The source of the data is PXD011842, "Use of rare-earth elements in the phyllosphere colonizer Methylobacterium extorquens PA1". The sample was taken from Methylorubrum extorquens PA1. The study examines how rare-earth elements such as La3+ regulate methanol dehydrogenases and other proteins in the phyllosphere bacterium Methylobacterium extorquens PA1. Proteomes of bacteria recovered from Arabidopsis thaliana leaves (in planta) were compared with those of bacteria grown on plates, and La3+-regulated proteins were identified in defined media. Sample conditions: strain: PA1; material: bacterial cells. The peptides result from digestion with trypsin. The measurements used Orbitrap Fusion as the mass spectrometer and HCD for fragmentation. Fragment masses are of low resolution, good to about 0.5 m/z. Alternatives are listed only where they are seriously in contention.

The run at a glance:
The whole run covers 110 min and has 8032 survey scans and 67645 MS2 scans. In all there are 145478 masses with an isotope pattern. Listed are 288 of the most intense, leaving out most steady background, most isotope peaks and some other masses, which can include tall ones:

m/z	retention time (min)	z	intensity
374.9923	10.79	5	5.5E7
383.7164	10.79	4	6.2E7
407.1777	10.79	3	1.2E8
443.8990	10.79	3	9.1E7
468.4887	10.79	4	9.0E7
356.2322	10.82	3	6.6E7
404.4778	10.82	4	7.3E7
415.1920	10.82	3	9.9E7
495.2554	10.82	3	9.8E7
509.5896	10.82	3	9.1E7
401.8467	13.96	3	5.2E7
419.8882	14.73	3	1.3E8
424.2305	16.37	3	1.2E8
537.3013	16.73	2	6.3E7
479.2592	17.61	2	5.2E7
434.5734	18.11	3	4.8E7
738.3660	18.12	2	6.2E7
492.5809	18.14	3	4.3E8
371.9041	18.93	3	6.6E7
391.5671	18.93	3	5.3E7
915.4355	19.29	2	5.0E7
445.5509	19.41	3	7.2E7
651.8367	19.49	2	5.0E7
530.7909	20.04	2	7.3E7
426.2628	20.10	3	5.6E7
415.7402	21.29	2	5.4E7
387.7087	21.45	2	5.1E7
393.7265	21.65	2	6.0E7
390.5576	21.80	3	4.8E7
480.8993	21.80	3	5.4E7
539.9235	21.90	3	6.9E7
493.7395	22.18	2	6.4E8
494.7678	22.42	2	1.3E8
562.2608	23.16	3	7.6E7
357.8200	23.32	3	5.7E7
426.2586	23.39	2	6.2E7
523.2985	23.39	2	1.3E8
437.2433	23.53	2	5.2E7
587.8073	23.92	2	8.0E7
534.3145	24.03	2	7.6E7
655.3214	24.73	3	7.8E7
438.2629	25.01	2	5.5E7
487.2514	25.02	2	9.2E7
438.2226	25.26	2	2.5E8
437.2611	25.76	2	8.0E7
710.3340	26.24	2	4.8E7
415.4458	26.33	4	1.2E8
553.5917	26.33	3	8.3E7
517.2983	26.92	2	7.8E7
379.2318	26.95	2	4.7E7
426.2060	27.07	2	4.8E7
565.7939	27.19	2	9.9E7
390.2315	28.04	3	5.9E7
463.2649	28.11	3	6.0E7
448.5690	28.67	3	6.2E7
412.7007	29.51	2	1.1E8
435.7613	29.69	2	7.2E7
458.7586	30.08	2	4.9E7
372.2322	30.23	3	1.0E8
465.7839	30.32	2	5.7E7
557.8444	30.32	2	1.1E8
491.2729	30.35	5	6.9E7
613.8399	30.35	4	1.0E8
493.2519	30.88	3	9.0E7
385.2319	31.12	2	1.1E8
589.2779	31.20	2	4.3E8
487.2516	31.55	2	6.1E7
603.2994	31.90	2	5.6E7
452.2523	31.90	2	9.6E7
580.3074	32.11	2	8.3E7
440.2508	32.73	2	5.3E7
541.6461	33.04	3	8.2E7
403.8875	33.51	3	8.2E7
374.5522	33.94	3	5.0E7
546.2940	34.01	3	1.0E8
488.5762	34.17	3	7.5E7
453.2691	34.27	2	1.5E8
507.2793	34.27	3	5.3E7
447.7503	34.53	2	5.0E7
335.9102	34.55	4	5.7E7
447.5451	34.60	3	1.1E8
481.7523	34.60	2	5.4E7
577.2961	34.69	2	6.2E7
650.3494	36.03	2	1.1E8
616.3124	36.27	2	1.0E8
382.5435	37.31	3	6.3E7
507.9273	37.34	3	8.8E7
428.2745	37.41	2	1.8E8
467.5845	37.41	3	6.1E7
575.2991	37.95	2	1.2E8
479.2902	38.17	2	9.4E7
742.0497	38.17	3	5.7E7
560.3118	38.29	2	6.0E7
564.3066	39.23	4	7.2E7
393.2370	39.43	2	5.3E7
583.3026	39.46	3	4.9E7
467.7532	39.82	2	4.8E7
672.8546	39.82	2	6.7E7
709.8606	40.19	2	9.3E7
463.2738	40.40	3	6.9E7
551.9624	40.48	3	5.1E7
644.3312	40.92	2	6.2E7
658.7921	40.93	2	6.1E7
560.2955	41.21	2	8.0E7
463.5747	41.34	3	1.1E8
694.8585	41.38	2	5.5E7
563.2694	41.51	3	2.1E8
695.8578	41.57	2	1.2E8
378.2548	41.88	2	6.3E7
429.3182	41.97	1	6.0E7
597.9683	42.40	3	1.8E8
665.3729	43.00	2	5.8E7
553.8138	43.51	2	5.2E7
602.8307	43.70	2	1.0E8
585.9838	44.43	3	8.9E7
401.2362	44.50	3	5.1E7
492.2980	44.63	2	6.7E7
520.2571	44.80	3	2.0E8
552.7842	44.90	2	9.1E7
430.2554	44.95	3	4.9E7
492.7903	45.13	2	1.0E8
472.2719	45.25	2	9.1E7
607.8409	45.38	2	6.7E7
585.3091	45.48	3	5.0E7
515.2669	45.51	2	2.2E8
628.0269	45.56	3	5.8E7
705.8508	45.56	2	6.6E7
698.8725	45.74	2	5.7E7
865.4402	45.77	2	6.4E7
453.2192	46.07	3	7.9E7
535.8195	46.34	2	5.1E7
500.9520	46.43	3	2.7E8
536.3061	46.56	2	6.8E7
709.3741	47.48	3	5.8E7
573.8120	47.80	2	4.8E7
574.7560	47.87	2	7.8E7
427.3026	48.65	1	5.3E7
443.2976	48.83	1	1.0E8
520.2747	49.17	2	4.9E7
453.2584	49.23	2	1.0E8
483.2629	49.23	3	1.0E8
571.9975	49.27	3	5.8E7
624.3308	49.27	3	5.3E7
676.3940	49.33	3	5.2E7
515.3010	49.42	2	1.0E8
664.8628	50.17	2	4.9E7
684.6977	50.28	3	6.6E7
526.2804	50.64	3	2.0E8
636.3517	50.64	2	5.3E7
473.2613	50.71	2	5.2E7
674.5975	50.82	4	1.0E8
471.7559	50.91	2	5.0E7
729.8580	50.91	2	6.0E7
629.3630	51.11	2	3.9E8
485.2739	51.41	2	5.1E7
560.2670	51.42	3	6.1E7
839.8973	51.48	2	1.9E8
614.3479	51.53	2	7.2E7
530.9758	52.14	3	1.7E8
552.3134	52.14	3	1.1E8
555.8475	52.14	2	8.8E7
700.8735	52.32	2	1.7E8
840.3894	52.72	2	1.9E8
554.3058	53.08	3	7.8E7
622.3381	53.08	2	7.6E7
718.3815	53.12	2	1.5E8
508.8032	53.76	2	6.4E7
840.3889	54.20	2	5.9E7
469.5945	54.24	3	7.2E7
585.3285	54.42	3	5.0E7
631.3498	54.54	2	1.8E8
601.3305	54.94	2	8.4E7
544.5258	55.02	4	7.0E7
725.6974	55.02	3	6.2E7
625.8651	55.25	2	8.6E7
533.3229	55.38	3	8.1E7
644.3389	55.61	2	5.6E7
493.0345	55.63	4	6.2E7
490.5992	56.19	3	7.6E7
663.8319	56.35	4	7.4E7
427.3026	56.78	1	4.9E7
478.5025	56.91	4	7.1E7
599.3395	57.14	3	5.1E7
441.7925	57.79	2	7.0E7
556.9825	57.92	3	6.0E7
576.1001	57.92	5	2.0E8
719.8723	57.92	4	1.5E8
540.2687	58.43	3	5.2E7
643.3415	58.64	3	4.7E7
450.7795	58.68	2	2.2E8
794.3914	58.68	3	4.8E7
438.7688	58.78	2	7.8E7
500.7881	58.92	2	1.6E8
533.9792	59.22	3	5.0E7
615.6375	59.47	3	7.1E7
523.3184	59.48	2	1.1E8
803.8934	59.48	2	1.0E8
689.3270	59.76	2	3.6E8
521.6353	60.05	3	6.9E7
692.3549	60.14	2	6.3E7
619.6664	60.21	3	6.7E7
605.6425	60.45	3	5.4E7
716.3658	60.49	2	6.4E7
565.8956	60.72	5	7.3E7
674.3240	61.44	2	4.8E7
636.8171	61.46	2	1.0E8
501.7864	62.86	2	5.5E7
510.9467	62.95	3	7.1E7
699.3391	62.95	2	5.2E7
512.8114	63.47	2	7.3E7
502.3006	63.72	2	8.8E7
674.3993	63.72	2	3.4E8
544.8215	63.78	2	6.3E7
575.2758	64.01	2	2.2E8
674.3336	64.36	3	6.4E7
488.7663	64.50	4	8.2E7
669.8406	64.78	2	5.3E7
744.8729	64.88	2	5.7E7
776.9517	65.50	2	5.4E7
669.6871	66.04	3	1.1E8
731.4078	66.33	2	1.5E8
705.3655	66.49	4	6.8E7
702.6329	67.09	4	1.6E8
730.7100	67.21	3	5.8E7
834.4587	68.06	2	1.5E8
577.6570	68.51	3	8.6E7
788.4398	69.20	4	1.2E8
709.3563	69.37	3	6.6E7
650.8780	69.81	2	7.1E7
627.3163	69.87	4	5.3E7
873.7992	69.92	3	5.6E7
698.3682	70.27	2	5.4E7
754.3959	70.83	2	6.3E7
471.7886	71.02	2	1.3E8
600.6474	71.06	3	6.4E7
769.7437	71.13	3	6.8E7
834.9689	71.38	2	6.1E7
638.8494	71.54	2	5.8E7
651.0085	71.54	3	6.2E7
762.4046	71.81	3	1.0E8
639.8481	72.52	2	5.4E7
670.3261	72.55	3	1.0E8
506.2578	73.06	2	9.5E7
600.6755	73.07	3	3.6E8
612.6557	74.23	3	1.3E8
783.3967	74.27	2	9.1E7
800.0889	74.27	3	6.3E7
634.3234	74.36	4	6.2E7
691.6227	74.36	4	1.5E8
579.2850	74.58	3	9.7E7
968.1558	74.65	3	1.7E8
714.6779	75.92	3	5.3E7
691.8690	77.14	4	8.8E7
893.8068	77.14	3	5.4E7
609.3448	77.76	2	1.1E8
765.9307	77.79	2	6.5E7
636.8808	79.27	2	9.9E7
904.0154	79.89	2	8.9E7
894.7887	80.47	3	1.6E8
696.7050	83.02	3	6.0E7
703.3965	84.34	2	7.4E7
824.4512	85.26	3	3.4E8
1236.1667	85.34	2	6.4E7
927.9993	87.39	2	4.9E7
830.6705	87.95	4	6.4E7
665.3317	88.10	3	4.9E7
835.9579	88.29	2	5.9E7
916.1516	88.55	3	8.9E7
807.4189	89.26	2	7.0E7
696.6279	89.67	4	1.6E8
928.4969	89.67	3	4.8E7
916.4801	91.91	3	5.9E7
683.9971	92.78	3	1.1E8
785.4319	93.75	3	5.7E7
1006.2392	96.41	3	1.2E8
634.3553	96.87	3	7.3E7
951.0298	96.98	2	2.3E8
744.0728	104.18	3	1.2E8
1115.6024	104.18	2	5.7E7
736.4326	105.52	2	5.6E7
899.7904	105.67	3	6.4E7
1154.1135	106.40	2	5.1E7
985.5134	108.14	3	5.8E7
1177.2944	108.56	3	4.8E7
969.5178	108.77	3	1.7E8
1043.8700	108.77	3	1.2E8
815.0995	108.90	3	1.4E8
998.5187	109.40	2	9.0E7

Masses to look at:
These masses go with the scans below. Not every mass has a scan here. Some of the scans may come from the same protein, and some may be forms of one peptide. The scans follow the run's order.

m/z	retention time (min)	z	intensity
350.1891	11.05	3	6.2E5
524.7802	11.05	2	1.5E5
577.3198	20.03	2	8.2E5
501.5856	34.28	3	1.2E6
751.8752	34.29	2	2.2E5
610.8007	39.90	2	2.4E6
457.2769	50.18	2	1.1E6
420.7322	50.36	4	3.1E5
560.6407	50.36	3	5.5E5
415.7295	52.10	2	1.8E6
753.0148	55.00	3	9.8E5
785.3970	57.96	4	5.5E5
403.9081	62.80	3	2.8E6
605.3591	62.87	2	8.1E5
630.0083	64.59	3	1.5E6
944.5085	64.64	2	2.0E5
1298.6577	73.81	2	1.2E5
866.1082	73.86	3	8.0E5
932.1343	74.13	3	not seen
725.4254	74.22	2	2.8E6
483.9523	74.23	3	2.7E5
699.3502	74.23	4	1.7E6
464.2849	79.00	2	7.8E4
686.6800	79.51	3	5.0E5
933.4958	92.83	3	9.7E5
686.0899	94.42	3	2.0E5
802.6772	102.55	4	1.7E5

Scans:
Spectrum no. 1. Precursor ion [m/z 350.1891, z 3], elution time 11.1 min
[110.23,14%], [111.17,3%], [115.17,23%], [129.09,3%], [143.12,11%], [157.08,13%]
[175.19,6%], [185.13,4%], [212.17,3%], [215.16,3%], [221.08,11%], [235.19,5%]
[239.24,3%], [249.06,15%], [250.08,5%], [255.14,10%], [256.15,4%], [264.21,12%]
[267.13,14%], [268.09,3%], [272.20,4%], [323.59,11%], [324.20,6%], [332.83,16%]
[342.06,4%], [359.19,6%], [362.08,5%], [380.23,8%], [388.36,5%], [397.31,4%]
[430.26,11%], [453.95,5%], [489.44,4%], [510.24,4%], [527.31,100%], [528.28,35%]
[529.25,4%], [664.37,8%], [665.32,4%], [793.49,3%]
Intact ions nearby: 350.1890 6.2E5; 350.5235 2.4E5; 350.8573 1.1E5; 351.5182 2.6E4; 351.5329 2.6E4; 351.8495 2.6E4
Peak annotations:
m/z 527.31: y5
m/z 528.28: y5 M+1
m/z 115.17: a2
m/z 332.83: y6²⁺
m/z 110.23: H immonium
m/z 157.08: y1-H2O
m/z 264.21: y5²⁺
m/z 430.26: y4
m/z 143.12: b2
m/z 255.14: y2-NH3 or y5-H2O²⁺
m/z 664.37: y6
m/z 380.23: b8-H2O²⁺
m/z 359.19: y3
m/z 175.19: y1
m/z 453.95: y8²⁺
m/z 272.20: y2
m/z 510.24: y5-NH3
m/z 489.44: y9²⁺
m/z 665.32: y6 M+1
m/z 397.31: y7²⁺
m/z 793.49: y7
Peptide call: AAIEHPASPR, 0.99

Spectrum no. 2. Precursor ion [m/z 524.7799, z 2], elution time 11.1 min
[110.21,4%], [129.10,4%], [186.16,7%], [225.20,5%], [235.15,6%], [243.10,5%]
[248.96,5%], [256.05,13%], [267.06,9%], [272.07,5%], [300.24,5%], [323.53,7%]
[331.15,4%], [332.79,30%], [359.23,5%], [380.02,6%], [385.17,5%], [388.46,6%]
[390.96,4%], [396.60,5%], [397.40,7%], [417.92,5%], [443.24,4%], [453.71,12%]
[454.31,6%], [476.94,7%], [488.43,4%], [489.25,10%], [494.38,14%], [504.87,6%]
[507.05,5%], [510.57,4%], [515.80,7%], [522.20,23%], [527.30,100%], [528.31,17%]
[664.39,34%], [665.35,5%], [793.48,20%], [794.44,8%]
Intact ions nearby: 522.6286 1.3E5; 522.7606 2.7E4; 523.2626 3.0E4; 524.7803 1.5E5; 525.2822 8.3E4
Same neutral mass as scan 1, at another charge and at about the same time. Recurring here: that scan's y3, y5, y6, y6²⁺, y7, y7²⁺, y8²⁺ and y9²⁺.
Peak annotations:
m/z 527.30: y5
m/z 664.39: y6
m/z 332.79: y6²⁺
m/z 522.20: b5
m/z 793.48: y7
m/z 528.31: y5 M+1
m/z 494.38: a5
m/z 256.05: b3
m/z 453.71: y8²⁺
m/z 489.25: y9²⁺
m/z 794.44: y7 M+1
m/z 397.40: y7²⁺
m/z 515.80: parent-H2O²⁺
m/z 665.35: y6 M+1
m/z 385.17: b4
m/z 359.23: y3
m/z 272.07: y2
m/z 110.21: H immonium
Peptide call: AAIEHPASPR, 0.99

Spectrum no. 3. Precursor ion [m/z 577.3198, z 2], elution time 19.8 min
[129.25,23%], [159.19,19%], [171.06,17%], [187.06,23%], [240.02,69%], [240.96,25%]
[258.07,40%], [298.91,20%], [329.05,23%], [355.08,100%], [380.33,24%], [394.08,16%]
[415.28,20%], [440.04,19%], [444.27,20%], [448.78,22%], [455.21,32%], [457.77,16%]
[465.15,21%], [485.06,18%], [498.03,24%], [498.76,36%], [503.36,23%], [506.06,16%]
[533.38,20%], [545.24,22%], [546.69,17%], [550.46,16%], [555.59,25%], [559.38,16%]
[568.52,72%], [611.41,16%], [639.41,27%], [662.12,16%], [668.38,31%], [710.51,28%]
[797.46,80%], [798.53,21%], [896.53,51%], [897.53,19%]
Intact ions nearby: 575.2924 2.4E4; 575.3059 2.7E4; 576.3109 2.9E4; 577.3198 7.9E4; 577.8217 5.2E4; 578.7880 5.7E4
Peak annotations:
m/z 797.46: y8
m/z 568.52: parent-H2O²⁺
m/z 896.53: y9
m/z 258.07: b3
m/z 498.76: y10²⁺
m/z 455.21: y4
m/z 710.51: y7
m/z 639.41: y6
m/z 448.78: y9²⁺
m/z 798.53: y8 M+1
m/z 444.27: b5
m/z 897.53: y9 M+1
m/z 159.19: b2
Peptide call: ASVVSAAIHGNK, 0.99

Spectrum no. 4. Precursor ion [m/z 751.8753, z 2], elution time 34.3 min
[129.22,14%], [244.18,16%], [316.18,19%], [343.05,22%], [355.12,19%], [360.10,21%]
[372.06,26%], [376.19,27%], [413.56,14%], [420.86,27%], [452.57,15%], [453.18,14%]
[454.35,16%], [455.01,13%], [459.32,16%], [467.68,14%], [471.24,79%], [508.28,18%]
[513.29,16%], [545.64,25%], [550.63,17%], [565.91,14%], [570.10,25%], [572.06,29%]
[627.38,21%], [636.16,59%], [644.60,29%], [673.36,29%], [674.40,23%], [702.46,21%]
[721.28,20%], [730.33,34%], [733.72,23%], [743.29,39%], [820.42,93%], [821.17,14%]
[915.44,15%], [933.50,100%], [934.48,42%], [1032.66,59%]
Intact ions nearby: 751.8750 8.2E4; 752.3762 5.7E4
Peak annotations:
m/z 933.50: y8
m/z 820.42: y7
m/z 471.24: b4
m/z 1032.66: y9
m/z 934.48: y8 M+1
m/z 743.29: parent-H2O²⁺
m/z 673.36: y6
m/z 376.19: y4
m/z 343.05: b3
m/z 702.46: y12²⁺
m/z 513.29: y5
m/z 454.35: b4-NH3
m/z 915.44: y8-H2O
m/z 453.18: b4-H2O
Peptide call: VDQQVIFC[+57.0215]HTGAK, 0.99

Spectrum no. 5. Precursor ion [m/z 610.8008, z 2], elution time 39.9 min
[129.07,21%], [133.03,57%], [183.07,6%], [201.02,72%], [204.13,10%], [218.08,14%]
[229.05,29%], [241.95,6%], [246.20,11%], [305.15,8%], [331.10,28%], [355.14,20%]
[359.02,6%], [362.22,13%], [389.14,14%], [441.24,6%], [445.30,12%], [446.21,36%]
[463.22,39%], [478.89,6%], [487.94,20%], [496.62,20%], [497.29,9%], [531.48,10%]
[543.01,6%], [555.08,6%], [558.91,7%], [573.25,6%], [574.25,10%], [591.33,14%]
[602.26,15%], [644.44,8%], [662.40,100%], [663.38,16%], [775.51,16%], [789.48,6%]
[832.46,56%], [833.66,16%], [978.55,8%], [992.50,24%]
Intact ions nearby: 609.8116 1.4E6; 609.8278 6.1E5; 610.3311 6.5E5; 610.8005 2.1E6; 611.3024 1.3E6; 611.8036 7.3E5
Peak annotations:
m/z 662.40: y7
m/z 201.02: a2
m/z 832.46: y9
m/z 463.22: y5
m/z 446.21: b4
m/z 229.05: b2
m/z 992.50: y10
m/z 129.07: y1-H2O
m/z 487.94: y10-H2O²⁺
m/z 775.51: y8
m/z 663.38: y7 M+1
m/z 591.33: y6
m/z 389.14: b3
m/z 362.22: y4
m/z 445.30: y5-H2O
m/z 204.13: y2
m/z 574.25: y6-NH3
m/z 644.44: y7-H2O
m/z 305.15: y3
m/z 573.25: y6-H2O
Peptide call: DLC[+57.0215]GIAQTGTGK, 0.99

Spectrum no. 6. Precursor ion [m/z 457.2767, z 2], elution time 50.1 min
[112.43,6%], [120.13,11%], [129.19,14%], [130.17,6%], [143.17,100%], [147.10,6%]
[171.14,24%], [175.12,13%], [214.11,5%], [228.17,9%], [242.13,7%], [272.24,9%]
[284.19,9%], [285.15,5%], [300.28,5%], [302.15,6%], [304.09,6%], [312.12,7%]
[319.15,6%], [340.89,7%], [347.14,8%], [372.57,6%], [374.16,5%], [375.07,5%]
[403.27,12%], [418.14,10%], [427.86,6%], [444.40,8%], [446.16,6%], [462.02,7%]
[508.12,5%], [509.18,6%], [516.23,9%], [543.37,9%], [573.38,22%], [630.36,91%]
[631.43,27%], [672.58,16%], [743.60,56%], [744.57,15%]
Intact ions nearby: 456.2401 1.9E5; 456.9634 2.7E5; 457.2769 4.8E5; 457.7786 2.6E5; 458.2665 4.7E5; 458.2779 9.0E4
Peak annotations:
m/z 143.17: a2
m/z 630.36: y6
m/z 743.60: y7
m/z 631.43: y6 M+1
m/z 171.14: b2
m/z 573.38: y5
m/z 744.57: y7 M+1
m/z 175.12: y1
m/z 403.27: y3
m/z 284.19: b3
m/z 516.23: y4
m/z 304.09: y2
Peptide call: GIIGGLVER, 0.99

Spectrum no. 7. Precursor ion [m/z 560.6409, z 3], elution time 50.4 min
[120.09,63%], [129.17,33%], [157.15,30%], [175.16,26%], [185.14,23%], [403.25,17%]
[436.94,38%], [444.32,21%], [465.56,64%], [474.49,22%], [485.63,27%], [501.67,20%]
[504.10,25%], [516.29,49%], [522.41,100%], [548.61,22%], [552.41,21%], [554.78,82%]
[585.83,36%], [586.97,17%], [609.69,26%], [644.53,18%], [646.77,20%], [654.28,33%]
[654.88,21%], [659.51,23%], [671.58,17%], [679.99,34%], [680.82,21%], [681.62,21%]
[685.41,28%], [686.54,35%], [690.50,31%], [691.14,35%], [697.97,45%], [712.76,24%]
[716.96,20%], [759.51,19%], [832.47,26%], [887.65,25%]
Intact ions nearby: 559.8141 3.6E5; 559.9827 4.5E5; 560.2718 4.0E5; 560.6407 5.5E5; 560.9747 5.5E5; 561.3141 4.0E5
Peak annotations:
m/z 522.41: y15³⁺
m/z 554.78: parent-H2O³⁺
m/z 465.56: y13³⁺
m/z 516.29: y4
m/z 697.97: y13²⁺
m/z 436.94: y12³⁺
m/z 585.83: y11²⁺
m/z 654.28: y12²⁺
m/z 157.15: y1-H2O
m/z 832.47: b9-H2O
m/z 175.16: y1
m/z 887.65: y8
m/z 444.32: y8²⁺
m/z 759.51: y6
m/z 644.53: y5
m/z 403.25: y3
Peptide call: DGLSHGLIGADKLVER, 0.99

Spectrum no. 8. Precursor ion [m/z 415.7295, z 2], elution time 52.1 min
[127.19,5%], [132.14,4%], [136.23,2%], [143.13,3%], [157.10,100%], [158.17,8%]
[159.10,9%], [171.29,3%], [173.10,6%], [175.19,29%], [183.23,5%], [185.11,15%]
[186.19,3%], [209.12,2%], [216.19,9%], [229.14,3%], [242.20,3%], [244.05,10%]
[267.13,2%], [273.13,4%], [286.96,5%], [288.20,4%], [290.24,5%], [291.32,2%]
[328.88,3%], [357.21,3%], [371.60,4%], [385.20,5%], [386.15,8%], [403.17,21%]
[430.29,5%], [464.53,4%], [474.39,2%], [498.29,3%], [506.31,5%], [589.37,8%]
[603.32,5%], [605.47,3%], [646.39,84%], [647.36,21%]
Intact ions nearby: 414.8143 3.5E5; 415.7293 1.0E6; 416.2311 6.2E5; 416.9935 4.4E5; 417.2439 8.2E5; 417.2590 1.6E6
Peak annotations:
m/z 157.10: a2
m/z 646.39: y5
m/z 175.19: y1
m/z 647.36: y5 M+1
m/z 403.17: y3
m/z 185.11: b2
m/z 159.10: W immonium
m/z 589.37: y4
m/z 385.20: y3-H2O
m/z 290.24: y2
m/z 273.13: y2-NH3
m/z 242.20: b3
Peptide call: AIGWLDR, 0.99

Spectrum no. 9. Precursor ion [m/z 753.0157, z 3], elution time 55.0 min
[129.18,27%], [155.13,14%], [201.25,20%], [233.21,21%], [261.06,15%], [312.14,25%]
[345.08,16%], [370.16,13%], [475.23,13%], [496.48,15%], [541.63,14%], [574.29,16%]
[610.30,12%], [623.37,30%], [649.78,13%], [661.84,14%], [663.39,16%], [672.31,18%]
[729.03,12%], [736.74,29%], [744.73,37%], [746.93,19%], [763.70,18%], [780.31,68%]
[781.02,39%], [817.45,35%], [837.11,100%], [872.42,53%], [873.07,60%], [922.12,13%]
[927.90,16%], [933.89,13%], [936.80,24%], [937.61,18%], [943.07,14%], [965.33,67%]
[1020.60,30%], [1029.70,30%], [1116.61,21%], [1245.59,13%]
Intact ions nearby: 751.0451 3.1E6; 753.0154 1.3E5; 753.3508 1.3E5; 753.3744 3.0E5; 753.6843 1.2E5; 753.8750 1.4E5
Peak annotations:
m/z 837.11: y13²⁺
m/z 780.31: y12²⁺
m/z 965.33: y16²⁺
m/z 872.42: y14²⁺
m/z 1029.70: y17²⁺
m/z 1020.60: y17-H2O²⁺
m/z 736.74: y11²⁺
m/z 129.18: b2
m/z 936.80: y15²⁺
m/z 663.39: y10²⁺
Peptide call: AGAEGQAISFC[+57.0215]NDEERAYLR, 0.90

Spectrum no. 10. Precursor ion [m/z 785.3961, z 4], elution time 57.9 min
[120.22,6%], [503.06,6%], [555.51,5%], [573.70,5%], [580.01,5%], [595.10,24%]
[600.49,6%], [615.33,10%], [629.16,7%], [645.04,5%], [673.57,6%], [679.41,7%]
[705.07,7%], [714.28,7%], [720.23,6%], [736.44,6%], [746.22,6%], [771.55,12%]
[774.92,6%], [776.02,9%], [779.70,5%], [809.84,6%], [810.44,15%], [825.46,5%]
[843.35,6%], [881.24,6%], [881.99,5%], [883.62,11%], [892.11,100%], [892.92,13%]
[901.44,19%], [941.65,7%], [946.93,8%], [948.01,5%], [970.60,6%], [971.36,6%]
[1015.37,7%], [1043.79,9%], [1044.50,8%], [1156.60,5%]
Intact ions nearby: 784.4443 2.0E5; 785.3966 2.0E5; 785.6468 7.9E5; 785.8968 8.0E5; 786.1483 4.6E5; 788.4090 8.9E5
Peak annotations:
m/z 892.11: y16²⁺
m/z 595.10: y16³⁺
m/z 810.44: b8-NH3
m/z 771.55: y21³⁺
m/z 776.02: b15²⁺
m/z 1043.79: y19²⁺
m/z 941.65: y17²⁺
m/z 120.22: F immonium
m/z 843.35: y15²⁺
m/z 1156.60: y21²⁺
Peptide call: QKIPVGGFPEGFVPPTRQEAQDNAAEEAR, 0.90

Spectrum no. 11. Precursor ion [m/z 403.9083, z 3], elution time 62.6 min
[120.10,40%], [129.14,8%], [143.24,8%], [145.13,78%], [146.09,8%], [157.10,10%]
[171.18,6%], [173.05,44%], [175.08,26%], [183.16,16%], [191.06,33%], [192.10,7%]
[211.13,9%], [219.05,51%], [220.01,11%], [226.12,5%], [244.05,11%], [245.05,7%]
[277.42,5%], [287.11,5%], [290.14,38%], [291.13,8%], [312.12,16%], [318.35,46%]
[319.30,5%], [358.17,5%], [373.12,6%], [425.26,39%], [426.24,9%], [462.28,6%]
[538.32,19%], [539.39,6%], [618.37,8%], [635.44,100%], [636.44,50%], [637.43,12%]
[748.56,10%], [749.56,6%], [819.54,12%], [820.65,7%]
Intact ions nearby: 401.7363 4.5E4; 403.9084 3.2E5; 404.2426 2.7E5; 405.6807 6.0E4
Peak annotations:
m/z 635.44: y5
m/z 145.13: a2
m/z 636.44: y5 M+1
m/z 318.35: y5²⁺
m/z 173.05: b2
m/z 120.10: F immonium
m/z 425.26: y3
m/z 175.08: y1
m/z 538.32: y4
m/z 312.12: y2
m/z 819.54: y7
m/z 244.05: b3
m/z 157.10: y1-H2O
m/z 748.56: y6
m/z 426.24: y3 M+1
m/z 618.37: y5-NH3
m/z 820.65: y7 M+1
m/z 373.12: b4-H2O
m/z 462.28: b5
m/z 749.56: y6 M+1
m/z 539.39: y4 M+1
m/z 226.12: b3-H2O
Peptide call: TAAFALPILHR, 0.99

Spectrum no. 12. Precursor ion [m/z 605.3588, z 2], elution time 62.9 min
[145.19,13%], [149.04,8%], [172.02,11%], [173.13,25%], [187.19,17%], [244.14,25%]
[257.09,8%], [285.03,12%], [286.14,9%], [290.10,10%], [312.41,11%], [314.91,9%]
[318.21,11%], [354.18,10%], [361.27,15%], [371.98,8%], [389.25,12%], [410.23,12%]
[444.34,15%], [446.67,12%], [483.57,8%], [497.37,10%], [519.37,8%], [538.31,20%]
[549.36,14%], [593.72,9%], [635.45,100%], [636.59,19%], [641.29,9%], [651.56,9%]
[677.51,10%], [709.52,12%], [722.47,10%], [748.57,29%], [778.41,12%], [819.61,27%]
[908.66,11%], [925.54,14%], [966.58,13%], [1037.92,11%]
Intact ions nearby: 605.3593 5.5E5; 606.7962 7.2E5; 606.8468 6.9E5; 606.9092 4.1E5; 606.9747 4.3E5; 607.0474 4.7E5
Same neutral mass as scan 11, at another charge and at about the same time. Shared peaks include that scan's b2, b3, y4, y5, y5²⁺, y6 and y7.
Peak annotations:
m/z 635.45: y5
m/z 748.57: y6
m/z 819.61: y7
m/z 244.14: b3
m/z 173.13: b2
m/z 538.31: y4
m/z 636.59: y5 M+1
m/z 444.34: b5-H2O
m/z 145.19: a2
m/z 966.58: y8
m/z 410.23: y7²⁺
m/z 318.21: y5²⁺
m/z 519.37: y9²⁺
Peptide call: TAAFALPILHR, 0.99

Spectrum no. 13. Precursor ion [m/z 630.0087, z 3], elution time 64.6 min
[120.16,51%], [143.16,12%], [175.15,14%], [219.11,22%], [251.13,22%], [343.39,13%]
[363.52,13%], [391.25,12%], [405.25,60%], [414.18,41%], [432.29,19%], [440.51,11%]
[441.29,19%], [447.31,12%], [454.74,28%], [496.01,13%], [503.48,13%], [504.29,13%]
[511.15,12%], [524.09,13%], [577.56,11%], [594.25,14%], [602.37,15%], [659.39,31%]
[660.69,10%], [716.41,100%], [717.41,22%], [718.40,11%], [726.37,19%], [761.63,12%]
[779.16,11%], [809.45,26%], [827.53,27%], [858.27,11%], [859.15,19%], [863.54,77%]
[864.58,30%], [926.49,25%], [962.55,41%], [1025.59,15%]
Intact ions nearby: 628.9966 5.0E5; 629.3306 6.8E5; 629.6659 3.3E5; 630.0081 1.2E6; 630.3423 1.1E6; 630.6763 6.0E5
Peak annotations:
m/z 716.41: y7
m/z 863.54: y8
m/z 120.16: F immonium
m/z 414.18: b7²⁺
m/z 962.55: y9
m/z 659.39: y6
m/z 864.58: y8 M+1
m/z 454.74: b8-H2O²⁺
m/z 827.53: b7
m/z 809.45: b7-H2O
m/z 926.49: b8
m/z 717.41: y7 M+1
m/z 251.13: b2
m/z 432.29: y8²⁺
m/z 726.37: b6
m/z 1025.59: b9
m/z 602.37: y5
m/z 175.15: y1
m/z 594.25: b5-H2O
m/z 511.15: b4
Peptide call: HLPYTNTVVFGGVNITR, 0.99

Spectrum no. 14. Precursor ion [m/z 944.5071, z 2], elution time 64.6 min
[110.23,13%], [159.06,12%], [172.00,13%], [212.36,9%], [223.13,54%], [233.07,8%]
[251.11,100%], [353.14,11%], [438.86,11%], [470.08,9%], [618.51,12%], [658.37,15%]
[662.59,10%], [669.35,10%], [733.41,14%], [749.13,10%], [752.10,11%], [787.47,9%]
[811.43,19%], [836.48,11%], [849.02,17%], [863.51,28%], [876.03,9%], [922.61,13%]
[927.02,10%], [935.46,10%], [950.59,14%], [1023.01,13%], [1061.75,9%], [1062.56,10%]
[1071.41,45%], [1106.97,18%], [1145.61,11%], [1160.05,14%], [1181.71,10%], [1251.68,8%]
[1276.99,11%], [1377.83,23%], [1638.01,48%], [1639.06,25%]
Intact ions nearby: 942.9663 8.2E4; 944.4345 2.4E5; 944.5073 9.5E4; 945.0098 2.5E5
Peak annotations:
m/z 251.11: b2
m/z 223.13: a2
m/z 1638.01: y15
m/z 863.51: y8
m/z 1639.06: y15 M+1
m/z 1377.83: y13
m/z 1145.61: y11-NH3
m/z 1276.99: y12
m/z 935.46: parent-H2O²⁺
m/z 876.03: y16²⁺
m/z 1061.75: y10
m/z 233.07: b2-H2O
Peptide call: HLPYTNTVVFGGVNITR, 0.90

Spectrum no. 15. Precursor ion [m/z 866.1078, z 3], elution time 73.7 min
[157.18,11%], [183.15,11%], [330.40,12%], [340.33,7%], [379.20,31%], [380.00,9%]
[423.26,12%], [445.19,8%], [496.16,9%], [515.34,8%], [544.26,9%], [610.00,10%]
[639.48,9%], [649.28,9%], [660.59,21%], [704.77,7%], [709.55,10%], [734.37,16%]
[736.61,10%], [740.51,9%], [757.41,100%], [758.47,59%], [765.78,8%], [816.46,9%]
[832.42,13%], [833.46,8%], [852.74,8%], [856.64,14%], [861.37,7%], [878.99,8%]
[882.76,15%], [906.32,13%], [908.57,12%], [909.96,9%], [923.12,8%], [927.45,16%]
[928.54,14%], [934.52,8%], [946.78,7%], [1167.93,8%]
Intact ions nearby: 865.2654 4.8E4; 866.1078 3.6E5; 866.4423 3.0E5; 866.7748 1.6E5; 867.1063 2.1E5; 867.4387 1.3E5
Peak annotations:
m/z 757.41: y7
m/z 758.47: y7 M+1
m/z 379.20: y7²⁺
m/z 660.59: y6
m/z 927.45: y9
m/z 734.37: b7
m/z 882.76: y17²⁺
m/z 856.64: y8
m/z 832.42: y16²⁺
m/z 157.18: a2 or y1-H2O
m/z 496.16: b5-H2O
m/z 923.12: y18-H2O²⁺
m/z 934.52: b9
Peptide call: ALEEAGYVTPTPIQAQAVPPAMEGR, 0.90

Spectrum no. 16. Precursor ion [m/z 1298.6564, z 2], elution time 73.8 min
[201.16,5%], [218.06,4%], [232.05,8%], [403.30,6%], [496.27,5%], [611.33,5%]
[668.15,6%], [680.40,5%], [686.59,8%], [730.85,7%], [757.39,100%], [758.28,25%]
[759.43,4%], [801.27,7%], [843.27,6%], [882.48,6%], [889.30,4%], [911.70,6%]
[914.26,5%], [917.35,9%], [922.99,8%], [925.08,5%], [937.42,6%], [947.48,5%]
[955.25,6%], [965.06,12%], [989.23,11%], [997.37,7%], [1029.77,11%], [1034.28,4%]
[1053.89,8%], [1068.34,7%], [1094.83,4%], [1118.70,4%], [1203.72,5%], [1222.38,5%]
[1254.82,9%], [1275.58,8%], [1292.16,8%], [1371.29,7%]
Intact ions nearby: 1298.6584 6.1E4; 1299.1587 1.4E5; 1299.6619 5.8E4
Peak annotations:
m/z 757.39: y7
m/z 758.28: y7 M+1
m/z 917.35: b9-NH3
m/z 1254.82: y12
m/z 232.05: y2
m/z 882.48: y17²⁺
m/z 496.27: b5-H2O
Peptide call: ALEEAGYVTPTPIQAQAVPPAMEGR, 0.60; alternatively other, 0.40

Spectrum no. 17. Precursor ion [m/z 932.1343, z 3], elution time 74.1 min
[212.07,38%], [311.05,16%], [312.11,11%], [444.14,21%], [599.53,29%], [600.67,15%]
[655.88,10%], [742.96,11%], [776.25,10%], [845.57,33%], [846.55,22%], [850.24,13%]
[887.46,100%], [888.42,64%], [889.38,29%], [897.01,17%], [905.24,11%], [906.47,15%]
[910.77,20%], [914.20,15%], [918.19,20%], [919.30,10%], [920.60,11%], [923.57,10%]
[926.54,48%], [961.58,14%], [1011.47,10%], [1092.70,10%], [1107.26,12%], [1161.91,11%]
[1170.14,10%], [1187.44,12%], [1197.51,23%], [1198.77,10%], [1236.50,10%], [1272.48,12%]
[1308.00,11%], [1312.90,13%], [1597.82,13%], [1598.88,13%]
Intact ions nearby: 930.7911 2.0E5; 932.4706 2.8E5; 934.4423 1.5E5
Peak annotations:
m/z 887.46: y7
m/z 888.42: y7 M+1
m/z 926.54: parent-H2O³⁺
m/z 599.53: y10²⁺
m/z 1197.51: y10
m/z 1312.90: y23²⁺
m/z 1597.82: b15
m/z 1598.88: b15 M+1
m/z 905.24: b17²⁺
m/z 742.96: b14²⁺
m/z 655.88: y11²⁺
m/z 1092.70: b11
Peptide call: GIDVDGVTHVVNYDLPNVPESYVHR, 0.90

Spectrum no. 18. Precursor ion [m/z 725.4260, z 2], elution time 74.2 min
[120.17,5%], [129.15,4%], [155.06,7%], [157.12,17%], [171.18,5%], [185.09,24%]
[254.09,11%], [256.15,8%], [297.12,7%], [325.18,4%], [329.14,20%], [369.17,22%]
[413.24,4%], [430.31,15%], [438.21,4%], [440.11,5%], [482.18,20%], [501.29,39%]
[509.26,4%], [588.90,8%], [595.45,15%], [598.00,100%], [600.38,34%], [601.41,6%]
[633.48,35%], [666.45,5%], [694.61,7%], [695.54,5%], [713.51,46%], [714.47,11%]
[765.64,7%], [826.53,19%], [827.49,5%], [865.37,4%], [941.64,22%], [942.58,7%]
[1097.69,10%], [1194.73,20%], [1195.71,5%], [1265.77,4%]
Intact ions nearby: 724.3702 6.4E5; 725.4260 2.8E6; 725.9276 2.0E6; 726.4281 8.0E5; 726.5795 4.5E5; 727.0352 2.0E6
Peak annotations:
m/z 598.00: y12²⁺
m/z 713.51: y7
m/z 501.29: y5
m/z 633.48: y13²⁺
m/z 600.38: y6
m/z 185.09: b2
m/z 941.64: y9
m/z 329.14: y3
m/z 1194.73: y12
m/z 826.53: y8
m/z 157.12: a2 or y1-H2O
m/z 430.31: y4
m/z 714.47: y7 M+1
m/z 1097.69: y11
m/z 588.90: y12-H2O²⁺
m/z 256.15: b3
m/z 942.58: y9 M+1
m/z 601.41: y6 M+1
m/z 827.49: y8 M+1
m/z 1195.71: y12 M+1
m/z 1265.77: y13
m/z 325.18: a4
m/z 509.26: b6
m/z 413.24: y4-NH3
Peptide call: AIAPGVDILVATPGR, 0.99

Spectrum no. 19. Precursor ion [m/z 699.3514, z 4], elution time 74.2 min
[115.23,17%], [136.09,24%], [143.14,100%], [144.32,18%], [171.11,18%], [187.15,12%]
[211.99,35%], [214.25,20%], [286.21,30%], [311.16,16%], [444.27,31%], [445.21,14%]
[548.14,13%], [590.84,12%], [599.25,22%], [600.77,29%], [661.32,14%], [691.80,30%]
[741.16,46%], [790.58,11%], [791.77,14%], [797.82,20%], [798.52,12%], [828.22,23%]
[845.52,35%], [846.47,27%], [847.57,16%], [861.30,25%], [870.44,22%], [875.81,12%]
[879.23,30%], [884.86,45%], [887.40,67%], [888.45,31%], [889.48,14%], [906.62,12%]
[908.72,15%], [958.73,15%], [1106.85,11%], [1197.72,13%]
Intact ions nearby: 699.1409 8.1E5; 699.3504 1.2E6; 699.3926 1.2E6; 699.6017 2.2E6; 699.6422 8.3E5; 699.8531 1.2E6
The same neutral mass as scan 17, in a different charge state and at about the same time. The peaks in common include scan 17's y7, y10 and y10²⁺.
Peak annotations:
m/z 143.14: a2
m/z 887.40: y7
m/z 444.27: y7²⁺
m/z 888.45: y7 M+1
m/z 286.21: b3
m/z 136.09: Y immonium
m/z 599.25: y10²⁺
m/z 870.44: y7-NH3
m/z 171.11: b2
m/z 661.32: y5
m/z 1197.72: y10
m/z 875.81: y23³⁺
m/z 790.58: y6 or b15-H2O²⁺
Peptide call: GIDVDGVTHVVNYDLPNVPESYVHR, 0.90

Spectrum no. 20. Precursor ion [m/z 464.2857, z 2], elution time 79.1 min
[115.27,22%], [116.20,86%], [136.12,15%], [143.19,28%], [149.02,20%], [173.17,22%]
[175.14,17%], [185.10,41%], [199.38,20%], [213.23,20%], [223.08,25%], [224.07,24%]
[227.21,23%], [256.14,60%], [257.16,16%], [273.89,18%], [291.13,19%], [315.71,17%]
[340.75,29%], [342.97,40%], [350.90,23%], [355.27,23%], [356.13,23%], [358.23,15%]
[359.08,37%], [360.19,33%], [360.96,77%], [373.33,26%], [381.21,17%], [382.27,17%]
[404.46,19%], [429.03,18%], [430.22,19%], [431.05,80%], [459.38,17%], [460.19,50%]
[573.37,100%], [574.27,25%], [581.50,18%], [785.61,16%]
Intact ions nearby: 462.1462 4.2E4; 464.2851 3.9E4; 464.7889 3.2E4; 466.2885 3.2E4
Peak annotations:
m/z 573.37: y5
m/z 256.14: b2
m/z 460.19: y4
m/z 143.19: b1
m/z 373.33: y3
m/z 574.27: y5 M+1
m/z 355.27: b3
m/z 115.27: a1
m/z 175.14: y1
m/z 785.61: y7
Peptide call: [+43.0058]-VLVLSPTR, 0.85; alternatively other, 0.15

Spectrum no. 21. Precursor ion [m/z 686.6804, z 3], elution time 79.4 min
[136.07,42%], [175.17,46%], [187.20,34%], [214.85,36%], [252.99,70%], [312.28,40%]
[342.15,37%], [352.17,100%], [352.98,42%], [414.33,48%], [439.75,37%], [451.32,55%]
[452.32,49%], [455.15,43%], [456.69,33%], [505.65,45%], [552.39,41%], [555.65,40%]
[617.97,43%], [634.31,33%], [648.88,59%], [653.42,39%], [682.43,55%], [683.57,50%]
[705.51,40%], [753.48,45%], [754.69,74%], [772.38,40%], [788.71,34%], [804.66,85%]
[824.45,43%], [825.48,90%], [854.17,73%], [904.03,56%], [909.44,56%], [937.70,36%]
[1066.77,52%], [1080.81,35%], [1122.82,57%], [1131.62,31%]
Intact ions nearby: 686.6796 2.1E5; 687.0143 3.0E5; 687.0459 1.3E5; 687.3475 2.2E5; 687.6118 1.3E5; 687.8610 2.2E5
Peak annotations:
m/z 352.17: b3
m/z 804.66: y15²⁺
m/z 854.17: y16²⁺
m/z 451.32: b4
m/z 682.43: y6
m/z 175.17: y1
m/z 753.48: y7
m/z 617.97: b11²⁺
m/z 824.45: y8
m/z 312.28: y2
m/z 653.42: b12²⁺
m/z 937.70: y9
m/z 634.31: y12²⁺
Peptide call: DHVVPEDISELAADALAHR, 0.99

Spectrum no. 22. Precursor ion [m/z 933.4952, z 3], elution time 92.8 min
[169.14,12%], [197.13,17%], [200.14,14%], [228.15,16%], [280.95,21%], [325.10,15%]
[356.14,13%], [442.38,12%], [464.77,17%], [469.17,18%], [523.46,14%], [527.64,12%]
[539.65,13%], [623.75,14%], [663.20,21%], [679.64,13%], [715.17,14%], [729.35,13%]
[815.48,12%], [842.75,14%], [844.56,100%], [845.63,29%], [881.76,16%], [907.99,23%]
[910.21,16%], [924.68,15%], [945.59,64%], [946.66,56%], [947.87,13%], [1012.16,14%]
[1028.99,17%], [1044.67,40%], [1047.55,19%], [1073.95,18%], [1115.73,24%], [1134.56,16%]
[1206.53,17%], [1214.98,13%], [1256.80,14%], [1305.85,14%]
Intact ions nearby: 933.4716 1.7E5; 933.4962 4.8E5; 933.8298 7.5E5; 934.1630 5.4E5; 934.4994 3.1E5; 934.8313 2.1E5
Peak annotations:
m/z 844.56: y8
m/z 945.59: y9
m/z 1044.67: y10
m/z 845.63: y8 M+1
m/z 1115.73: y11
m/z 663.20: y13-H2O²⁺
m/z 228.15: b2
m/z 842.75: b16²⁺
m/z 200.14: a2
m/z 729.35: b14²⁺ or y7-H2O
m/z 679.64: b13²⁺
m/z 356.14: b4
Peptide call: NIAGLADQYLSNPVQVAVTPVATTAER, 0.90

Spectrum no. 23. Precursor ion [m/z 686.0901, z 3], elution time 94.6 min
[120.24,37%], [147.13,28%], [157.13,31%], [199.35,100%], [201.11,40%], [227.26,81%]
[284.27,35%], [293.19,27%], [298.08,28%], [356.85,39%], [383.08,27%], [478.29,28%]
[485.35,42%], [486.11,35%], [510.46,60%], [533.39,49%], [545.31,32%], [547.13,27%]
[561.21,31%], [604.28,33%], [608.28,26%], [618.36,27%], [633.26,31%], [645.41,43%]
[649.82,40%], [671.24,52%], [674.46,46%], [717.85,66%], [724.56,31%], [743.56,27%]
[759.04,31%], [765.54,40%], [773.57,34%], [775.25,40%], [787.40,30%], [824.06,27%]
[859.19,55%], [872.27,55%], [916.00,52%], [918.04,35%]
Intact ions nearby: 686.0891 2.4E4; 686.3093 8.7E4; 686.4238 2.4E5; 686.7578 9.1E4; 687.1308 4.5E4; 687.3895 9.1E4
Peak annotations:
m/z 199.35: a2 or b4²⁺
m/z 227.26: b2
m/z 717.85: y15²⁺
m/z 510.46: b5
m/z 859.19: y18²⁺
m/z 916.00: y19²⁺
m/z 485.35: y5
m/z 545.31: b11²⁺
m/z 724.56: b7
m/z 147.13: y1
Peptide call: LLIGLLTGGHLLIEGAPGLAK, 0.90

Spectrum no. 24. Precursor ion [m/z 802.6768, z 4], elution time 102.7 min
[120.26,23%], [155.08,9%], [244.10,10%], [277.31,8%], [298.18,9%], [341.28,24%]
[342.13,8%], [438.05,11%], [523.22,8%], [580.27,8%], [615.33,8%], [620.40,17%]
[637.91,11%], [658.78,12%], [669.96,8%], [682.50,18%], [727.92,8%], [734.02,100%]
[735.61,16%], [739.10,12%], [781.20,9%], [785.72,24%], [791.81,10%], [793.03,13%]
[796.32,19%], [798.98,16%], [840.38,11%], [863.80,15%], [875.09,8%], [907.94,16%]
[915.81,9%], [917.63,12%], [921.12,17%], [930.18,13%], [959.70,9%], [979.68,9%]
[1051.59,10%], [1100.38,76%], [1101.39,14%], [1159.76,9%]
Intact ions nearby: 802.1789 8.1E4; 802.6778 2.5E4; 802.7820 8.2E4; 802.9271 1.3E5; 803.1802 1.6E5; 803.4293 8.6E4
Peak annotations:
m/z 734.02: y20³⁺
m/z 1100.38: y20²⁺
m/z 341.28: y3
m/z 120.26: F immonium
m/z 682.50: y6
m/z 620.40: b6
m/z 863.80: y23³⁺ or b16-H2O²⁺
m/z 244.10: b2
m/z 1051.59: y19²⁺
m/z 298.18: b3-NH3
Peptide call: QDAGTFEFLPGPLFHSLILVDEVNRAPPK, 0.90

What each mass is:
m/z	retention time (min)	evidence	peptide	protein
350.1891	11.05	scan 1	AAIEHPASPR	AAA family ATPase (A0A1S1P0Q3)
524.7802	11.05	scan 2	AAIEHPASPR	AAA family ATPase (A0A1S1P0Q3)
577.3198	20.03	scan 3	ASVVSAAIHGNK	rhlE
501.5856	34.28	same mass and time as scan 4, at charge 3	VDQQVIFC[+57.0215]HTGAK	rhlE
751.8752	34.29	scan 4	VDQQVIFC[+57.0215]HTGAK	rhlE
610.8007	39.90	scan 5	DLC[+57.0215]GIAQTGTGK	rhlE
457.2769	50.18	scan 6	GIIGGLVER	AAA family ATPase (A0A1S1P0Q3)
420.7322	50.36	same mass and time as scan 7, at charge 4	DGLSHGLIGADKLVER	AAA family ATPase (A0A1S1P0Q3)
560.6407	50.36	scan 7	DGLSHGLIGADKLVER	AAA family ATPase (A0A1S1P0Q3)
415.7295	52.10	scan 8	AIGWLDR	rhlE
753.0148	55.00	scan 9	AGAEGQAISFC[+57.0215]NDEERAYLR	rhlE
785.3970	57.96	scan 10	QKIPVGGFPEGFVPPTRQEAQDNAAEEAR	rhlE
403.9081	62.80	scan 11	TAAFALPILHR	rhlE
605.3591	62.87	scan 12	TAAFALPILHR	rhlE
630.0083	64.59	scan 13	HLPYTNTVVFGGVNITR	rhlE
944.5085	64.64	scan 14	HLPYTNTVVFGGVNITR	rhlE
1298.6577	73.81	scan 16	ALEEAGYVTPTPIQAQAVPPAMEGR (uncertain)	rhlE, if the peptide is right
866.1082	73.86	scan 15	ALEEAGYVTPTPIQAQAVPPAMEGR	rhlE
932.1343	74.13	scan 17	GIDVDGVTHVVNYDLPNVPESYVHR	rhlE
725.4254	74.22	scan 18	AIAPGVDILVATPGR	rhlE
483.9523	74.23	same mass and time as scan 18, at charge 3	AIAPGVDILVATPGR	rhlE
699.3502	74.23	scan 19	GIDVDGVTHVVNYDLPNVPESYVHR	rhlE
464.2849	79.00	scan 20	[+43.0058]-VLVLSPTR	rhlE
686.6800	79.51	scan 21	DHVVPEDISELAADALAHR	AAA family ATPase (A0A1S1P0Q3)
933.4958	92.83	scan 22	NIAGLADQYLSNPVQVAVTPVATTAER	rhlE
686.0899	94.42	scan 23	LLIGLLTGGHLLIEGAPGLAK	AAA family ATPase (A0A1S1P0Q3)
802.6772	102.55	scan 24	QDAGTFEFLPGPLFHSLILVDEVNRAPPK	AAA family ATPase (A0A1S1P0Q3)

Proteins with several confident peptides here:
- Scans 1, 2, 6, 7, 21, 23 and 24: 6 peptides of AAA family ATPase (BK022_25180, A0A1S1P0Q3, Methylorubrum extorquens). These scans cover residues 24-60, 97-125, 256-265, 284-302 and 318-326 of its 330 residues.
- Scans 3, 4, 5, 8, 9, 10, 11, 12, 13, 14, 15, 17, 18, 19, 20 and 22: 13 peptides of DEAD-box ATP-dependent RNA helicase RhpA (rhlE, A0A1P8QU18, Methylorubrum extorquens). These scans cover residues 16-63, 78-85, 101-117, 121-135, 193-232, 268-279, 308-332, 339-358, 366-394 and 500-506 of its 510 residues. Scan 16 may belong here too.